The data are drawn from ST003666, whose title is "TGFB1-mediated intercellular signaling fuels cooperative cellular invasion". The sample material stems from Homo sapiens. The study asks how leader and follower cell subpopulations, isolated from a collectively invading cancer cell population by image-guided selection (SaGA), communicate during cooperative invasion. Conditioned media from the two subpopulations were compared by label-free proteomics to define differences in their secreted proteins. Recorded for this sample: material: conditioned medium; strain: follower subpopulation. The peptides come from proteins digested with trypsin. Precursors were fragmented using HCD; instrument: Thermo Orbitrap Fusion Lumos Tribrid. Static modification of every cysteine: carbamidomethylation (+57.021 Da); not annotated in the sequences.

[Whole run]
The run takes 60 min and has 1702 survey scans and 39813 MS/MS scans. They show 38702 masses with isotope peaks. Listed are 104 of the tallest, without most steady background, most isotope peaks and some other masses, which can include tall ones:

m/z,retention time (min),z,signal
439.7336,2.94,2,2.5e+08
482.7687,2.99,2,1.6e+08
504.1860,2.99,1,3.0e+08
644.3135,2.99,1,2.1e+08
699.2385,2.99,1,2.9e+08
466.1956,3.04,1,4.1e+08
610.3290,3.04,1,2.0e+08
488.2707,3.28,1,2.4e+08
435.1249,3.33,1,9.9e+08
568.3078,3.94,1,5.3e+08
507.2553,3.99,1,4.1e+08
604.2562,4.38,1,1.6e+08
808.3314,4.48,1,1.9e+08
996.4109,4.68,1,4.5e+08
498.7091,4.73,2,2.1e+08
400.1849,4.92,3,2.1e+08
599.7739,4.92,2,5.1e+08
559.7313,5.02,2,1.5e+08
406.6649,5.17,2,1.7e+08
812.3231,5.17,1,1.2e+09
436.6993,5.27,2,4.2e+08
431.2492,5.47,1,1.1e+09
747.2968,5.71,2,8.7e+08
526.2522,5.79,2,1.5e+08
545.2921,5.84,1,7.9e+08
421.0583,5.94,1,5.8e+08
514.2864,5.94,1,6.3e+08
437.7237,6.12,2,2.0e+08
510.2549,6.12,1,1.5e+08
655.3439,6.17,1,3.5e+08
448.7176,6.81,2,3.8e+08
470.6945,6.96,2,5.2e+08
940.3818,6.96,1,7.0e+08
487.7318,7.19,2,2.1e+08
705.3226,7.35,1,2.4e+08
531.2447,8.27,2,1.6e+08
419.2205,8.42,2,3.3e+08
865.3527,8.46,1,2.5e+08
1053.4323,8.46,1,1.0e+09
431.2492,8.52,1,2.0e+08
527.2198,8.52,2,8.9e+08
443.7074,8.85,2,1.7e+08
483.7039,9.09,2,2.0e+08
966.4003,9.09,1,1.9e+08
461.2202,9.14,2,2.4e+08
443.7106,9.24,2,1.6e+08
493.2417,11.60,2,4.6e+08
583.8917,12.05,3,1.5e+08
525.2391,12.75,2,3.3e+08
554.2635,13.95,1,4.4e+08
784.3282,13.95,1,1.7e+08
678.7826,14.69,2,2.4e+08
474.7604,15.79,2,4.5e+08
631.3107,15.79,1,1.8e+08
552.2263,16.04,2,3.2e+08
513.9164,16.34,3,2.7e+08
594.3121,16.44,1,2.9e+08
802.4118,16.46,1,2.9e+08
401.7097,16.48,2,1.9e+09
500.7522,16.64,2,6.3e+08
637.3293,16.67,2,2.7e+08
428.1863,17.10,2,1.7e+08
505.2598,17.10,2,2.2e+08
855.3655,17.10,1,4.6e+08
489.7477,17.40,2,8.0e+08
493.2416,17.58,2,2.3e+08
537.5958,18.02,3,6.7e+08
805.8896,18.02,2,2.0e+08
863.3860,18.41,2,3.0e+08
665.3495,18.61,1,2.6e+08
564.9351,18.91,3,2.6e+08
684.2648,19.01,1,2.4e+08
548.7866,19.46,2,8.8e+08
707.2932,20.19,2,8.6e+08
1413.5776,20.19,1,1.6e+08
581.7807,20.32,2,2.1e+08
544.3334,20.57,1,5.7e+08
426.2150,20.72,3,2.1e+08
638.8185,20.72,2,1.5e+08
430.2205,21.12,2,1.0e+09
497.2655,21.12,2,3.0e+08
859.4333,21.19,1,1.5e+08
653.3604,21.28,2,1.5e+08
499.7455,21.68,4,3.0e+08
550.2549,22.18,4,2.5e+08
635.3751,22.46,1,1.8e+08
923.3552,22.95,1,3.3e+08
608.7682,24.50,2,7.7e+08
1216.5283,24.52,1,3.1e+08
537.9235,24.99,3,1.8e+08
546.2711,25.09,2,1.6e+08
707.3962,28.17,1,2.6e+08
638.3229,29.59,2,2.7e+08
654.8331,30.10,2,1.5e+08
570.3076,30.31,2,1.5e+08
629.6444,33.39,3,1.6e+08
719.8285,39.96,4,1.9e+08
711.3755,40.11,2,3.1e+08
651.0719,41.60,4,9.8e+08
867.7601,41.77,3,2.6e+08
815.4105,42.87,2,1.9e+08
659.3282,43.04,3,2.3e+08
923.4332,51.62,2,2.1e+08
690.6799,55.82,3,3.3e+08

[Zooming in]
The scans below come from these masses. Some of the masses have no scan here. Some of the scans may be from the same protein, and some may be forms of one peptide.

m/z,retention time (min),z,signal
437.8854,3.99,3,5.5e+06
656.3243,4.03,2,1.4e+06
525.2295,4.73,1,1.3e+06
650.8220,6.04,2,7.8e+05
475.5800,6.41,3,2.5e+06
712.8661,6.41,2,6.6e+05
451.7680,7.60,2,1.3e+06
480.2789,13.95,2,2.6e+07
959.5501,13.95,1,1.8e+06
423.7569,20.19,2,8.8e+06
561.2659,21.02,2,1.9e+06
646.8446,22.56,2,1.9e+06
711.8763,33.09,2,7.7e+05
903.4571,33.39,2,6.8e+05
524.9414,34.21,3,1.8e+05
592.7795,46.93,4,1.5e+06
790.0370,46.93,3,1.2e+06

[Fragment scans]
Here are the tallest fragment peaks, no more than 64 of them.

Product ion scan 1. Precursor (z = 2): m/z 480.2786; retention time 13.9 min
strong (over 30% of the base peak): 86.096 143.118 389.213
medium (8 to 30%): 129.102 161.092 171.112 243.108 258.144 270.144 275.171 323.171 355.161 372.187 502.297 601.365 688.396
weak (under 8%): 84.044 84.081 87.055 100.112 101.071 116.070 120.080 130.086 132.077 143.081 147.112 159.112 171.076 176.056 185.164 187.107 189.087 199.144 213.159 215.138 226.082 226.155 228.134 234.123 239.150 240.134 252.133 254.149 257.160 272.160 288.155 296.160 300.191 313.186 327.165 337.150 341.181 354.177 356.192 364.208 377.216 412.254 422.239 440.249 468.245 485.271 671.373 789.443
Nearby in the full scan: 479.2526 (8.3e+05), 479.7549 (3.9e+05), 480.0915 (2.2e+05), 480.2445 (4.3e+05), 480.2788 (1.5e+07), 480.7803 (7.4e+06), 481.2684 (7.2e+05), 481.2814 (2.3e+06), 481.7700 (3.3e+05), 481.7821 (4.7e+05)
Candidate: GLTSVINQK
Posterior probability: 0.99
Protein: L-lactate dehydrogenase B chain (LDHB, P07195)
Marked peaks: Imm-Q-NH3 at 84.044 | Imm-K-NH3 at 84.081 | Imm-L/I at 86.096 | Imm-N at 87.055 | Imm-Q at 101.071 | y1-H2O at 129.102 | y1-NH3 at 130.086 | a2 at 143.118 | y1 at 147.112 | int. SV-CO at 159.112 | int. TS-CO at 161.092 | int. TS-H2O at 171.076 | b2 at 171.112 | int. VI-CO at 185.164 | int. SV at 187.107 | int. TS at 189.087 | int. VI at 213.159 | int. LT at 215.138 | int. IN at 228.134 | int. NQ at 243.108 | b3-H2O at 254.149 | y2-H2O at 257.160 | y2-NH3 at 258.144 | int. TSV-H2O at 270.144 | b3 at 272.160 | y2 at 275.171 | int. TSV at 288.155 | int. SVI at 300.191 | b4-H2O at 341.181 | int. INQ at 356.192 | y3-NH3 at 372.187 | y3 at 389.213 | b5-H2O at 440.249 | y4-NH3 at 485.271 | y4 at 502.297 | y5 at 601.365 | y6-NH3 at 671.373 | y6 at 688.396 | y7 at 789.443

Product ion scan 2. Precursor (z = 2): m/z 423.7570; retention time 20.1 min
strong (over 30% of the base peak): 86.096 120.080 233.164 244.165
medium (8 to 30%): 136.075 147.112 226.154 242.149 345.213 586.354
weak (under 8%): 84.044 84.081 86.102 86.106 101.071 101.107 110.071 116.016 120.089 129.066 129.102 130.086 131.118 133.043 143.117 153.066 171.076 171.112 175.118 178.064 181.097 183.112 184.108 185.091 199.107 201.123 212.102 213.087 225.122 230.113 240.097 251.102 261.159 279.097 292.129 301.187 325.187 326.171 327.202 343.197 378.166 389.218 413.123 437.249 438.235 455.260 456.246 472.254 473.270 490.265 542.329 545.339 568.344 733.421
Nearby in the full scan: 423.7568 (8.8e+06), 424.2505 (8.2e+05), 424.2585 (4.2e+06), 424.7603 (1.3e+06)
Candidate: LFLQTPK
Posterior probability: 0.99
Protein: L-lactate dehydrogenase B chain (LDHB, P07195)
Marked peaks: Imm-Q-NH3 at 84.044 | Imm-K-NH3 at 84.081 | Imm-L/I at 86.096 | Imm-Q at 101.071 | Imm-K at 101.107 | Imm-F at 120.080 | y1-H2O at 129.102 | y1-NH3 at 130.086 | y1 at 147.112 | int. TP-CO at 171.112 | int. TP-H2O at 181.097 | int. TP at 199.107 | int. QT-H2O at 212.102 | y2-H2O at 226.154 | int. QT at 230.113 | a2 at 233.164 | int. LQ at 242.149 | y2 at 244.165 | b2 at 261.159 | int. LQT-H2O at 325.187 | y3-H2O at 327.202 | int. LQT at 343.197 | y3 at 345.213 | int. FLQ at 389.218 | y4-H2O at 455.260 | y4-NH3 at 456.246 | y4 at 473.270 | int. FLQT at 490.265 | y5-H2O at 568.344 | y5 at 586.354 | y6 at 733.421

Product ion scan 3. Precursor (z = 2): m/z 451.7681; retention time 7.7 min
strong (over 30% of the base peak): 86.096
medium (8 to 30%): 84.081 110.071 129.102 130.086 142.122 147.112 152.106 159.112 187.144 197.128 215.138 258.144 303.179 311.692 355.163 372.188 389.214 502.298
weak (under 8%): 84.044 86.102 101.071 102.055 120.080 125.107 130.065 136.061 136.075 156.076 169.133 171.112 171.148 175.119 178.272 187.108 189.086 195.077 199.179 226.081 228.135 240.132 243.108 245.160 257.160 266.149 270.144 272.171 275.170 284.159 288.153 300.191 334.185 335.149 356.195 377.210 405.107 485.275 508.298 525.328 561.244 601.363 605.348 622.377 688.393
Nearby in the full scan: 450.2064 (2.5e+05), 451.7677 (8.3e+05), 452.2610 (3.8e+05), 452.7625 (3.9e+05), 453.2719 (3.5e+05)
Compared with scan 1, this peptide measures about 57.02 Da lighter. Shared peaks include scan 1's y1, y2, y3, y4, y5 and y6. Moved by the same mass: scan 1's b3 to 215.138 (b2 here).
Candidate: LTSVINQK
Posterior probability: 0.99
Protein: L-lactate dehydrogenase B chain (LDHB, P07195)
Marked peaks: Imm-Q-NH3 at 84.044 | Imm-K-NH3 at 84.081 | Imm-L/I at 86.096 | Imm-Q at 101.071 | y1-H2O at 129.102 | y1-NH3 at 130.086 | y1 at 147.112 | int. SV-CO at 159.112 | int. SV at 187.108 | a2 at 187.144 | int. TS at 189.086 | b2-H2O at 197.128 | b2 at 215.138 | int. IN at 228.135 | int. NQ at 243.108 | y2-H2O at 257.160 | y2-NH3 at 258.144 | int. TSV-H2O at 270.144 | y2 at 275.170 | b3-H2O at 284.159 | int. TSV at 288.153 | int. SVI at 300.191 | int. INQ at 356.195 | y3-NH3 at 372.188 | y3 at 389.214 | y4-NH3 at 485.275 | y4 at 502.298 | y5 at 601.363 | y6 at 688.393

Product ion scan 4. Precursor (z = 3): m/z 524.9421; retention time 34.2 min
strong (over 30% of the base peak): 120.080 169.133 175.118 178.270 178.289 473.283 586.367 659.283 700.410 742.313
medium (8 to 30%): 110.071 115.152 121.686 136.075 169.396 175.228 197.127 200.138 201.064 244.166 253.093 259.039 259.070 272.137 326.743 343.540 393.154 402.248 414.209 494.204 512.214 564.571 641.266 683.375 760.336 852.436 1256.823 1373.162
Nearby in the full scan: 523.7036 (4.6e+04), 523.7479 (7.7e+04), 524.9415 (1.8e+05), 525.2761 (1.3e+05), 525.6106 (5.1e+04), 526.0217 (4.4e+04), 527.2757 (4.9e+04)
Candidate: HDASTFTINIALNR
Posterior probability: 0.99
Protein: Procollagen-lysine,2-oxoglutarate 5-dioxygenase 1 (PLOD1, Q02809)
Marked peaks: Imm-H at 110.071 | Imm-F at 120.080 | y1 at 175.118 | b2 at 253.093 | y2-NH3 at 272.137 | b4-H2O at 393.154 | y3 at 402.248 | y4 at 473.283 | b5-H2O at 494.204 | b5 at 512.214 | y5 at 586.367 | b6-H2O at 641.266 | b6 at 659.283 | y6-NH3 at 683.375 | y6 at 700.410 | b7-H2O at 742.313 | b7 at 760.336

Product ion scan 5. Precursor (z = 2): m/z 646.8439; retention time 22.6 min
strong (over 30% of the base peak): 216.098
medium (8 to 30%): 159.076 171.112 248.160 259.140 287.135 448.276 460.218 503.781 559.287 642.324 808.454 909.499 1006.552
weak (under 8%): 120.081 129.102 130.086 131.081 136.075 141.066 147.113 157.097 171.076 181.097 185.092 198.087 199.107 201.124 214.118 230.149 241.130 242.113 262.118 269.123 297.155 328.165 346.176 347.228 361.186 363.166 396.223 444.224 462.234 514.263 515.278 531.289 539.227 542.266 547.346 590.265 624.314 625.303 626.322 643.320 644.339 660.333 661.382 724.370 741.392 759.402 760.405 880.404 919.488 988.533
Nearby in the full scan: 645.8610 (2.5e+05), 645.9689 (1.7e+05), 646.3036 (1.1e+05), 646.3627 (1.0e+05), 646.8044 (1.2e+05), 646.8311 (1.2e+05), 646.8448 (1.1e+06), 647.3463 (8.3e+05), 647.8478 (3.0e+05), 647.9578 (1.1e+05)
Candidate: TGGAPTFNVTVTK
Posterior probability: 0.99
Protein: Profilin-1 (PFN1, P07737)
Marked peaks: Imm-F at 120.081 | y1-H2O at 129.102 | y1-NH3 at 130.086 | a2 at 131.081 | b2-H2O at 141.066 | y1 at 147.113 | b2 at 159.076 | int. PT-CO at 171.112 | int. PT-H2O at 181.097 | b3-H2O at 198.087 | int. PT at 199.107 | int. VT at 201.124 | int. NV at 214.118 | b3 at 216.098 | y2-H2O at 230.149 | y2 at 248.160 | a4 at 259.140 | int. FN at 262.118 | b4-H2O at 269.123 | b4 at 287.135 | int. PTF-H2O at 328.165 | int. PTF at 346.176 | y3 at 347.228 | int. FNV at 361.186 | int. TFN at 363.166 | y4 at 448.276 | int. PTFN at 460.218 | int. TFNV at 462.234 | y9^2 at 503.781 | y5 at 547.346 | int. PTFNV at 559.287 | int. PTFNVT at 660.333 | y6 at 661.382 | y7 at 808.454 | y8 at 909.499 | y9 at 1006.552

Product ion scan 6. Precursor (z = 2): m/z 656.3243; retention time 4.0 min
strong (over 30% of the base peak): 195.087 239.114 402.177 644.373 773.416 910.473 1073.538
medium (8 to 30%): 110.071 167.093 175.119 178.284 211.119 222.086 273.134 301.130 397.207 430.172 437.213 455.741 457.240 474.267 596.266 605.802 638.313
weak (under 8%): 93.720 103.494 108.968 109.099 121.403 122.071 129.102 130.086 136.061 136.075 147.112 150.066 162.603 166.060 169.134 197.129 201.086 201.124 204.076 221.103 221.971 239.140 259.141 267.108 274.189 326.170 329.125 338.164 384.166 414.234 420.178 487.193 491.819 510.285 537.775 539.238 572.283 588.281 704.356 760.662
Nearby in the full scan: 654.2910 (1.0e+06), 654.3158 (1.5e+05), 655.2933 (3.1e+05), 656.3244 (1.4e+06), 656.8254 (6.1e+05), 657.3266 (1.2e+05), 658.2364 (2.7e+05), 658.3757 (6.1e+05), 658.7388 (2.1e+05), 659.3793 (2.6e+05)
Candidate: THYHEGLPTTR
Posterior probability: 0.99
Protein: Procollagen-lysine,2-oxoglutarate 5-dioxygenase 1 (PLOD1, Q02809)
Marked peaks: Imm-H at 110.071 | Imm-Y at 136.075 | y1 at 175.119 | a2 at 211.119 | b2-H2O at 221.103 | b2 at 239.114 | y2-NH3 at 259.141 | int. HE at 267.108 | int. HY-CO at 273.134 | int. HY at 301.130 | b3-H2O at 384.166 | int. EGLP at 397.207 | b3 at 402.177 | int. YHE at 430.172 | int. HEGL at 437.213 | y8^2 at 455.741 | y4-NH3 at 457.240 | y4 at 474.267 | int. YHEG at 487.193 | b4 at 539.238 | y10^2 at 605.802 | y6 at 644.373 | y7 at 773.416 | y8 at 910.473 | y9 at 1073.538

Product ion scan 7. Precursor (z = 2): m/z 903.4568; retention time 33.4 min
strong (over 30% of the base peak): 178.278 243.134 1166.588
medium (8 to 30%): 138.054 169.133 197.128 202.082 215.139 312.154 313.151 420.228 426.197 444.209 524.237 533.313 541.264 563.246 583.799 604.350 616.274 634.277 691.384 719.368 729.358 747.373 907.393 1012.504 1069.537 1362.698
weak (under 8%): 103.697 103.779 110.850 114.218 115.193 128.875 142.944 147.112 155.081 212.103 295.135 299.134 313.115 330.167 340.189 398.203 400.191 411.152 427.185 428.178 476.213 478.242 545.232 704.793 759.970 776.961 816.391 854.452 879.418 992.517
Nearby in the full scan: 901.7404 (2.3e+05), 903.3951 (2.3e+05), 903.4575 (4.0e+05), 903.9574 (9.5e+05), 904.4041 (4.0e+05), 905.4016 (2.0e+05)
Candidate: IESNPVPGGTYSALCIK
Posterior probability: 0.99
Protein: Sushi domain-containing protein 5 (SUSD5, O60279)
Marked peaks: y1 at 147.112 | int. PG at 155.081 | int. PV-CO at 169.133 | int. PV at 197.128 | int. SN at 202.082 | int. NP at 212.103 | a2 at 215.139 | b2 at 243.134 | int. SNP at 299.134 | b3-H2O at 312.154 | int. PGGT at 313.151 | b3 at 330.167 | int. SNPV at 398.203 | y3 at 420.228 | b4-H2O at 426.197 | b4-NH3 at 427.185 | int. ESNP at 428.178 | b4 at 444.209 | int. PGGTY at 476.213 | b5-NH3 at 524.237 | y4 at 533.313 | b5 at 541.264 | int. PGGTYS at 563.246 | y11^2 at 583.799 | y5 at 604.350 | y6 at 691.384 | b7-H2O at 719.368 | y7 at 854.452 | y9 at 1012.504 | y10 at 1069.537 | y11 at 1166.588 | y13 at 1362.698

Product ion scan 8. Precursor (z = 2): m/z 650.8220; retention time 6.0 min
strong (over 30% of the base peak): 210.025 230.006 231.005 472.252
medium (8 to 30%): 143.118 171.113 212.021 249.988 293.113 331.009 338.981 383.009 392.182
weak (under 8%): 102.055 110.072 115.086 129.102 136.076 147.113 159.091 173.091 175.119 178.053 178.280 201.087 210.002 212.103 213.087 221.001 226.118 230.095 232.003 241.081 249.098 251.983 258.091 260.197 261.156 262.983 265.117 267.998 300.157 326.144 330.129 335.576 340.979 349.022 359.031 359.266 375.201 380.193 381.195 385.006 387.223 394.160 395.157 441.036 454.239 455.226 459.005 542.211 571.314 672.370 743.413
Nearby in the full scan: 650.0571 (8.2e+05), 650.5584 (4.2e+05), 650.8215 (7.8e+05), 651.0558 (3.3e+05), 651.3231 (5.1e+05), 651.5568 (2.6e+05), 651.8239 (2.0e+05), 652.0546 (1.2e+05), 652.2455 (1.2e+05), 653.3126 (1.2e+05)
Candidate: VAEEEATVPNNK
Posterior probability: 0.99
Protein: L-lactate dehydrogenase B chain (LDHB, P07195)
Marked peaks: Imm-E at 102.055 | y1-H2O at 129.102 | a2 at 143.118 | y1 at 147.113 | b2 at 171.113 | y2 at 261.156 | b3 at 300.157 | y3 at 375.201 | y4-H2O at 454.239 | y4-NH3 at 455.226 | y4 at 472.252 | y5 at 571.314 | y6 at 672.370 | y7 at 743.413

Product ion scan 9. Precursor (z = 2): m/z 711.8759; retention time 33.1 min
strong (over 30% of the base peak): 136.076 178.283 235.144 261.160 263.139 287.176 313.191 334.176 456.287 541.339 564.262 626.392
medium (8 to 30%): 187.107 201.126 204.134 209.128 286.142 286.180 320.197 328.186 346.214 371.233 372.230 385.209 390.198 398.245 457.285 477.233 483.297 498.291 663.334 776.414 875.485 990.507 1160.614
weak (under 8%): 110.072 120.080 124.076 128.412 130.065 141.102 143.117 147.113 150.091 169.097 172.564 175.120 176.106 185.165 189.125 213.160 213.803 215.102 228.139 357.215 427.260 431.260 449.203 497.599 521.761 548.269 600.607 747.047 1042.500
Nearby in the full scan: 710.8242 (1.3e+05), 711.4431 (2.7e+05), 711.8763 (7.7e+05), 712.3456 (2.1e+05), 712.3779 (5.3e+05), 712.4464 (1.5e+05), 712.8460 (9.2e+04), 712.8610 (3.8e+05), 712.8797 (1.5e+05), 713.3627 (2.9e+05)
Candidate: VYAVDVLVSSGEGK
Posterior probability: 0.99
Protein: Proliferation-associated protein 2G4 (PA2G4, Q9UQ80)
Marked peaks: Imm-Y at 136.076 | y1 at 147.113 | y2-NH3 at 187.107 | y2 at 204.134 | a2 at 235.144 | b2 at 263.139 | int. AVD at 286.142 | int. DVL at 328.186 | b3 at 334.176 | int. AVDV at 385.209 | y4 at 390.198 | int. YAVD at 449.203 | y5 at 477.233 | b5 at 548.269 | y6 at 564.262 | y7 at 663.334 | y8 at 776.414 | y9 at 875.485 | y10 at 990.507 | y12 at 1160.614

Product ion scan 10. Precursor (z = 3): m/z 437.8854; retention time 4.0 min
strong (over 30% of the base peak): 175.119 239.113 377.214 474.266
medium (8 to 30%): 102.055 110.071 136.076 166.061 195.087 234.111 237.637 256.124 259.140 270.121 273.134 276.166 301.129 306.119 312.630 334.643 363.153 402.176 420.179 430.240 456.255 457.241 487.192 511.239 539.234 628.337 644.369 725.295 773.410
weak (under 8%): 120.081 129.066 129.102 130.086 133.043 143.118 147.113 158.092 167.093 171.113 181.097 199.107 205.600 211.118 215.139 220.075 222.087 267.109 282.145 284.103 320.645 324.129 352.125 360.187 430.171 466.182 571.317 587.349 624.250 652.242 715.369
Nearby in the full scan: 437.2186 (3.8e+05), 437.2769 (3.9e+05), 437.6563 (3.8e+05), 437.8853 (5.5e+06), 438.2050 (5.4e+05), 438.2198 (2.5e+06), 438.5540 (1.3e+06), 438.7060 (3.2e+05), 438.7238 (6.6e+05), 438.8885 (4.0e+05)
The same neutral mass as scan 6, in a different charge state and at about the same time. Shared peaks include that scan's b2, b3, b4, y1, y4, y6 and y7.
Candidate: THYHEGLPTTR
Posterior probability: 0.99
Protein: Procollagen-lysine,2-oxoglutarate 5-dioxygenase 1 (PLOD1, Q02809)
Marked peaks: Imm-E at 102.055 | Imm-H at 110.071 | Imm-Y at 136.076 | int. GL-CO at 143.118 | y1-NH3 at 158.092 | int. GL at 171.113 | y1 at 175.119 | int. PT-H2O at 181.097 | int. PT at 199.107 | a2 at 211.118 | y4^2 at 237.637 | b2 at 239.113 | y2-NH3 at 259.140 | int. HE at 267.109 | b4^2 at 270.121 | int. HY-CO at 273.134 | y2 at 276.166 | int. HY at 301.129 | int. HEG-H2O at 306.119 | int. HEG at 324.129 | b5^2 at 334.643 | y3-NH3 at 360.187 | b6^2 at 363.153 | y3 at 377.214 | b3 at 402.176 | int. YHE at 430.171 | y4-H2O at 456.255 | y4-NH3 at 457.241 | y4 at 474.266 | int. YHEG at 487.192 | a4 at 511.239 | b4 at 539.234 | y5 at 587.349 | y6 at 644.369 | b6 at 725.295 | y7 at 773.410

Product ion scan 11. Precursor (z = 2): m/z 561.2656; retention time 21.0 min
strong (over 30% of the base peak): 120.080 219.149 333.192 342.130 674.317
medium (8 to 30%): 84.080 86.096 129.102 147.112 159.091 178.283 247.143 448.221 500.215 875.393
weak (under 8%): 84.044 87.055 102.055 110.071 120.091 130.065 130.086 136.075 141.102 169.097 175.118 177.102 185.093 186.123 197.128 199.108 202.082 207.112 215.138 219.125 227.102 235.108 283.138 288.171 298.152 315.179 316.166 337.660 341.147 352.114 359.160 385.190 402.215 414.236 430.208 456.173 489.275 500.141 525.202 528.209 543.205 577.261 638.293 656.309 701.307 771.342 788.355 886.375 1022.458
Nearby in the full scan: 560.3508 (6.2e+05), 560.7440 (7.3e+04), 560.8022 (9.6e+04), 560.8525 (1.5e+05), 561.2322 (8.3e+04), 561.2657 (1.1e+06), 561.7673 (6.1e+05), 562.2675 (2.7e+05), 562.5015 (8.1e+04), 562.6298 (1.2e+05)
Candidate: VFSNPEDWK
Posterior probability: 0.99
Protein: Procollagen-lysine,2-oxoglutarate 5-dioxygenase 1 (PLOD1, Q02809)
Marked peaks: Imm-E-H2O at 84.044 | Imm-K-NH3 at 84.080 | Imm-N at 87.055 | Imm-E at 102.055 | Imm-F at 120.080 | y1-H2O at 129.102 | y1-NH3 at 130.086 | y1 at 147.112 | Imm-W at 159.091 | int. PE-CO at 199.108 | int. SN at 202.082 | int. FS-CO at 207.112 | a2 at 219.149 | int. PE at 227.102 | int. FS at 235.108 | b2 at 247.143 | y2-H2O at 315.179 | b3-H2O at 316.166 | y2 at 333.192 | y5^2 at 337.660 | int. NPE at 341.147 | int. PED at 342.130 | b4-H2O at 430.208 | b4 at 448.221 | int. NPED at 456.173 | int. PEDW at 528.209 | y4 at 577.261 | b6-H2O at 656.309 | b6 at 674.317 | b7-H2O at 771.342 | y6 at 788.355 | y7 at 875.393 | y8 at 1022.458

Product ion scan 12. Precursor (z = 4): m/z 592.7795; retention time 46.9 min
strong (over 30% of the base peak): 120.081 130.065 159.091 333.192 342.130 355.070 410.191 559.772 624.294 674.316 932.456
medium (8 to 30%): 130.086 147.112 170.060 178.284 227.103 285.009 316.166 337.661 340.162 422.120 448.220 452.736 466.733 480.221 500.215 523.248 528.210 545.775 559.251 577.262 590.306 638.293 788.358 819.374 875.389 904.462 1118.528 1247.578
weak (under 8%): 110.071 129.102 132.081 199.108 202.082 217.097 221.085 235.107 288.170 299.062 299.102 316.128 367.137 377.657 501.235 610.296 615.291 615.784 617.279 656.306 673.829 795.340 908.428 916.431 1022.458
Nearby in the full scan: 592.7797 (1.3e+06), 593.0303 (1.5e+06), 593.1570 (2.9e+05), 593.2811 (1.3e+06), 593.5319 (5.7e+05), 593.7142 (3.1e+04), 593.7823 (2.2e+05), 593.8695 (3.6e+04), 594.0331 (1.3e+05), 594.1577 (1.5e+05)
Against scan 11, the neutral mass is about 1246.57 Da heavier. Shared peaks include scan 11's y1, y2, y4, y5^2, y6, y7 and y8.
Candidate: TTHLHNDLWEVFSNPEDWK
Posterior probability: 0.99
Protein: Procollagen-lysine,2-oxoglutarate 5-dioxygenase 1 (PLOD1, Q02809)
Marked peaks: Imm-H at 110.071 | Imm-F at 120.081 | y1-H2O at 129.102 | y1-NH3 at 130.086 | y1 at 147.112 | Imm-W at 159.091 | int. PE-CO at 199.108 | int. SN at 202.082 | int. FS-H2O at 217.097 | int. PE at 227.103 | int. FS at 235.107 | int. WE at 316.128 | y2-NH3 at 316.166 | y2 at 333.192 | y5^2 at 337.661 | b3 at 340.162 | int. PED at 342.130 | int. HND at 367.137 | b7^2 at 410.191 | y3 at 448.220 | b8^2 at 466.733 | int. LHND at 480.221 | int. PEDW at 528.210 | y4-H2O at 559.251 | b9^2 at 559.772 | y4 at 577.262 | b5 at 590.306 | b10-H2O^2 at 615.291 | b10-NH3^2 at 615.784 | y10-NH3^2 at 617.279 | b10^2 at 624.294 | y5-H2O at 656.306 | b11^2 at 673.829 | y5 at 674.316 | y6 at 788.358 | b7 at 819.374 | y7 at 875.389 | a8 at 904.462 | b8 at 932.456 | y8 at 1022.458 | b10 at 1247.578

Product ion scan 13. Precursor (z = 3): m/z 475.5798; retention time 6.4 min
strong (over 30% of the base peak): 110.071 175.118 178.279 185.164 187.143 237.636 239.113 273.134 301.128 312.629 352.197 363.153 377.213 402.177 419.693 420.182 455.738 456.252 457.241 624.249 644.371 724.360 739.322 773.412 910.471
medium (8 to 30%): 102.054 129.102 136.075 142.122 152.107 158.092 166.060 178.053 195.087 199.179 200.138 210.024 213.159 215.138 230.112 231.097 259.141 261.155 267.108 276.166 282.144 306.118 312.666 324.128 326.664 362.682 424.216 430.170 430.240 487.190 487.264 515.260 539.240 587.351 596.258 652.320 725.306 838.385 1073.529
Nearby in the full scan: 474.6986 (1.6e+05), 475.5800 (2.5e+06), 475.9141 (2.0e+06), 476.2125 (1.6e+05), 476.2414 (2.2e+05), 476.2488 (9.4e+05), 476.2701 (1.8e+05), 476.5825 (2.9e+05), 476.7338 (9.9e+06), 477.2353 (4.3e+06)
Compared with scan 10, the neutral mass is about 113.08 Da heavier. Shared peaks include scan 10's y1, y2, y3, y4^2, y5, y6 and y7. Moved by the same mass, divided by the ion's charge: that scan's b2 to 352.197 (b3 here), b3 to 515.260 (b4 here), b4 to 652.320 (b5 here), b4^2 to 326.664 (b5^2 here), b6 to 838.385 (b7 here).
Candidate: LTHYHEGLPTTR
Posterior probability: 0.99
Protein: Procollagen-lysine,2-oxoglutarate 5-dioxygenase 1 (PLOD1, Q02809)
Marked peaks: Imm-E at 102.054 | Imm-H at 110.071 | Imm-Y at 136.075 | y1-NH3 at 158.092 | y1 at 175.118 | a2 at 187.143 | b2 at 215.138 | y4^2 at 237.636 | int. TH at 239.113 | y2-NH3 at 259.141 | int. HE at 267.108 | int. HY-CO at 273.134 | y2 at 276.166 | int. HY at 301.128 | int. HEG-H2O at 306.118 | int. HEG at 324.128 | b5^2 at 326.664 | b3 at 352.197 | y3 at 377.213 | int. THY at 402.177 | b7^2 at 419.693 | int. YHE at 430.170 | y8^2 at 455.738 | y4-H2O at 456.252 | y4-NH3 at 457.241 | int. YHEG at 487.190 | a4 at 487.264 | b4 at 515.260 | y5 at 587.351 | y6 at 644.371 | b5 at 652.320 | y7 at 773.412 | b7 at 838.385 | y8 at 910.471 | y9 at 1073.529

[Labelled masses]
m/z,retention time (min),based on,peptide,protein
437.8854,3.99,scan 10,THYHEGLPTTR,PLOD1
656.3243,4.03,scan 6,THYHEGLPTTR,PLOD1
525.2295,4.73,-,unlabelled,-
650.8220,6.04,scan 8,VAEEEATVPNNK,LDHB
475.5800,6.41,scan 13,LTHYHEGLPTTR,PLOD1
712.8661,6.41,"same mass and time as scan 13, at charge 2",LTHYHEGLPTTR,PLOD1
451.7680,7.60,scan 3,LTSVINQK,LDHB
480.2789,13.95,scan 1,GLTSVINQK,LDHB
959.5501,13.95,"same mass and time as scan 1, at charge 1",GLTSVINQK,LDHB
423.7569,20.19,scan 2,LFLQTPK,LDHB
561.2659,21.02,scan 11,VFSNPEDWK,PLOD1
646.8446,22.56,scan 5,TGGAPTFNVTVTK,PFN1
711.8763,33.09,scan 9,VYAVDVLVSSGEGK,PA2G4
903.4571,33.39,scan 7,IESNPVPGGTYSALCIK,SUSD5
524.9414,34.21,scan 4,HDASTFTINIALNR,PLOD1
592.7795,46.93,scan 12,TTHLHNDLWEVFSNPEDWK,PLOD1
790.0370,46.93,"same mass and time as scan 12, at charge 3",TTHLHNDLWEVFSNPEDWK,PLOD1

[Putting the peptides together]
- Scans 1, 2, 3 and 8: 4 peptides of L-lactate dehydrogenase B chain (LDHB, P07195). These scans cover residues 12-23, 71-77 and 300-308 of its 334 residues.
- Scans 4, 6, 10, 11, 12 and 13: 5 peptides of Procollagen-lysine,2-oxoglutarate 5-dioxygenase 1 (PLOD1, Q02809). These scans cover residues 513-531, 657-670 and 704-715 of its 727 residues.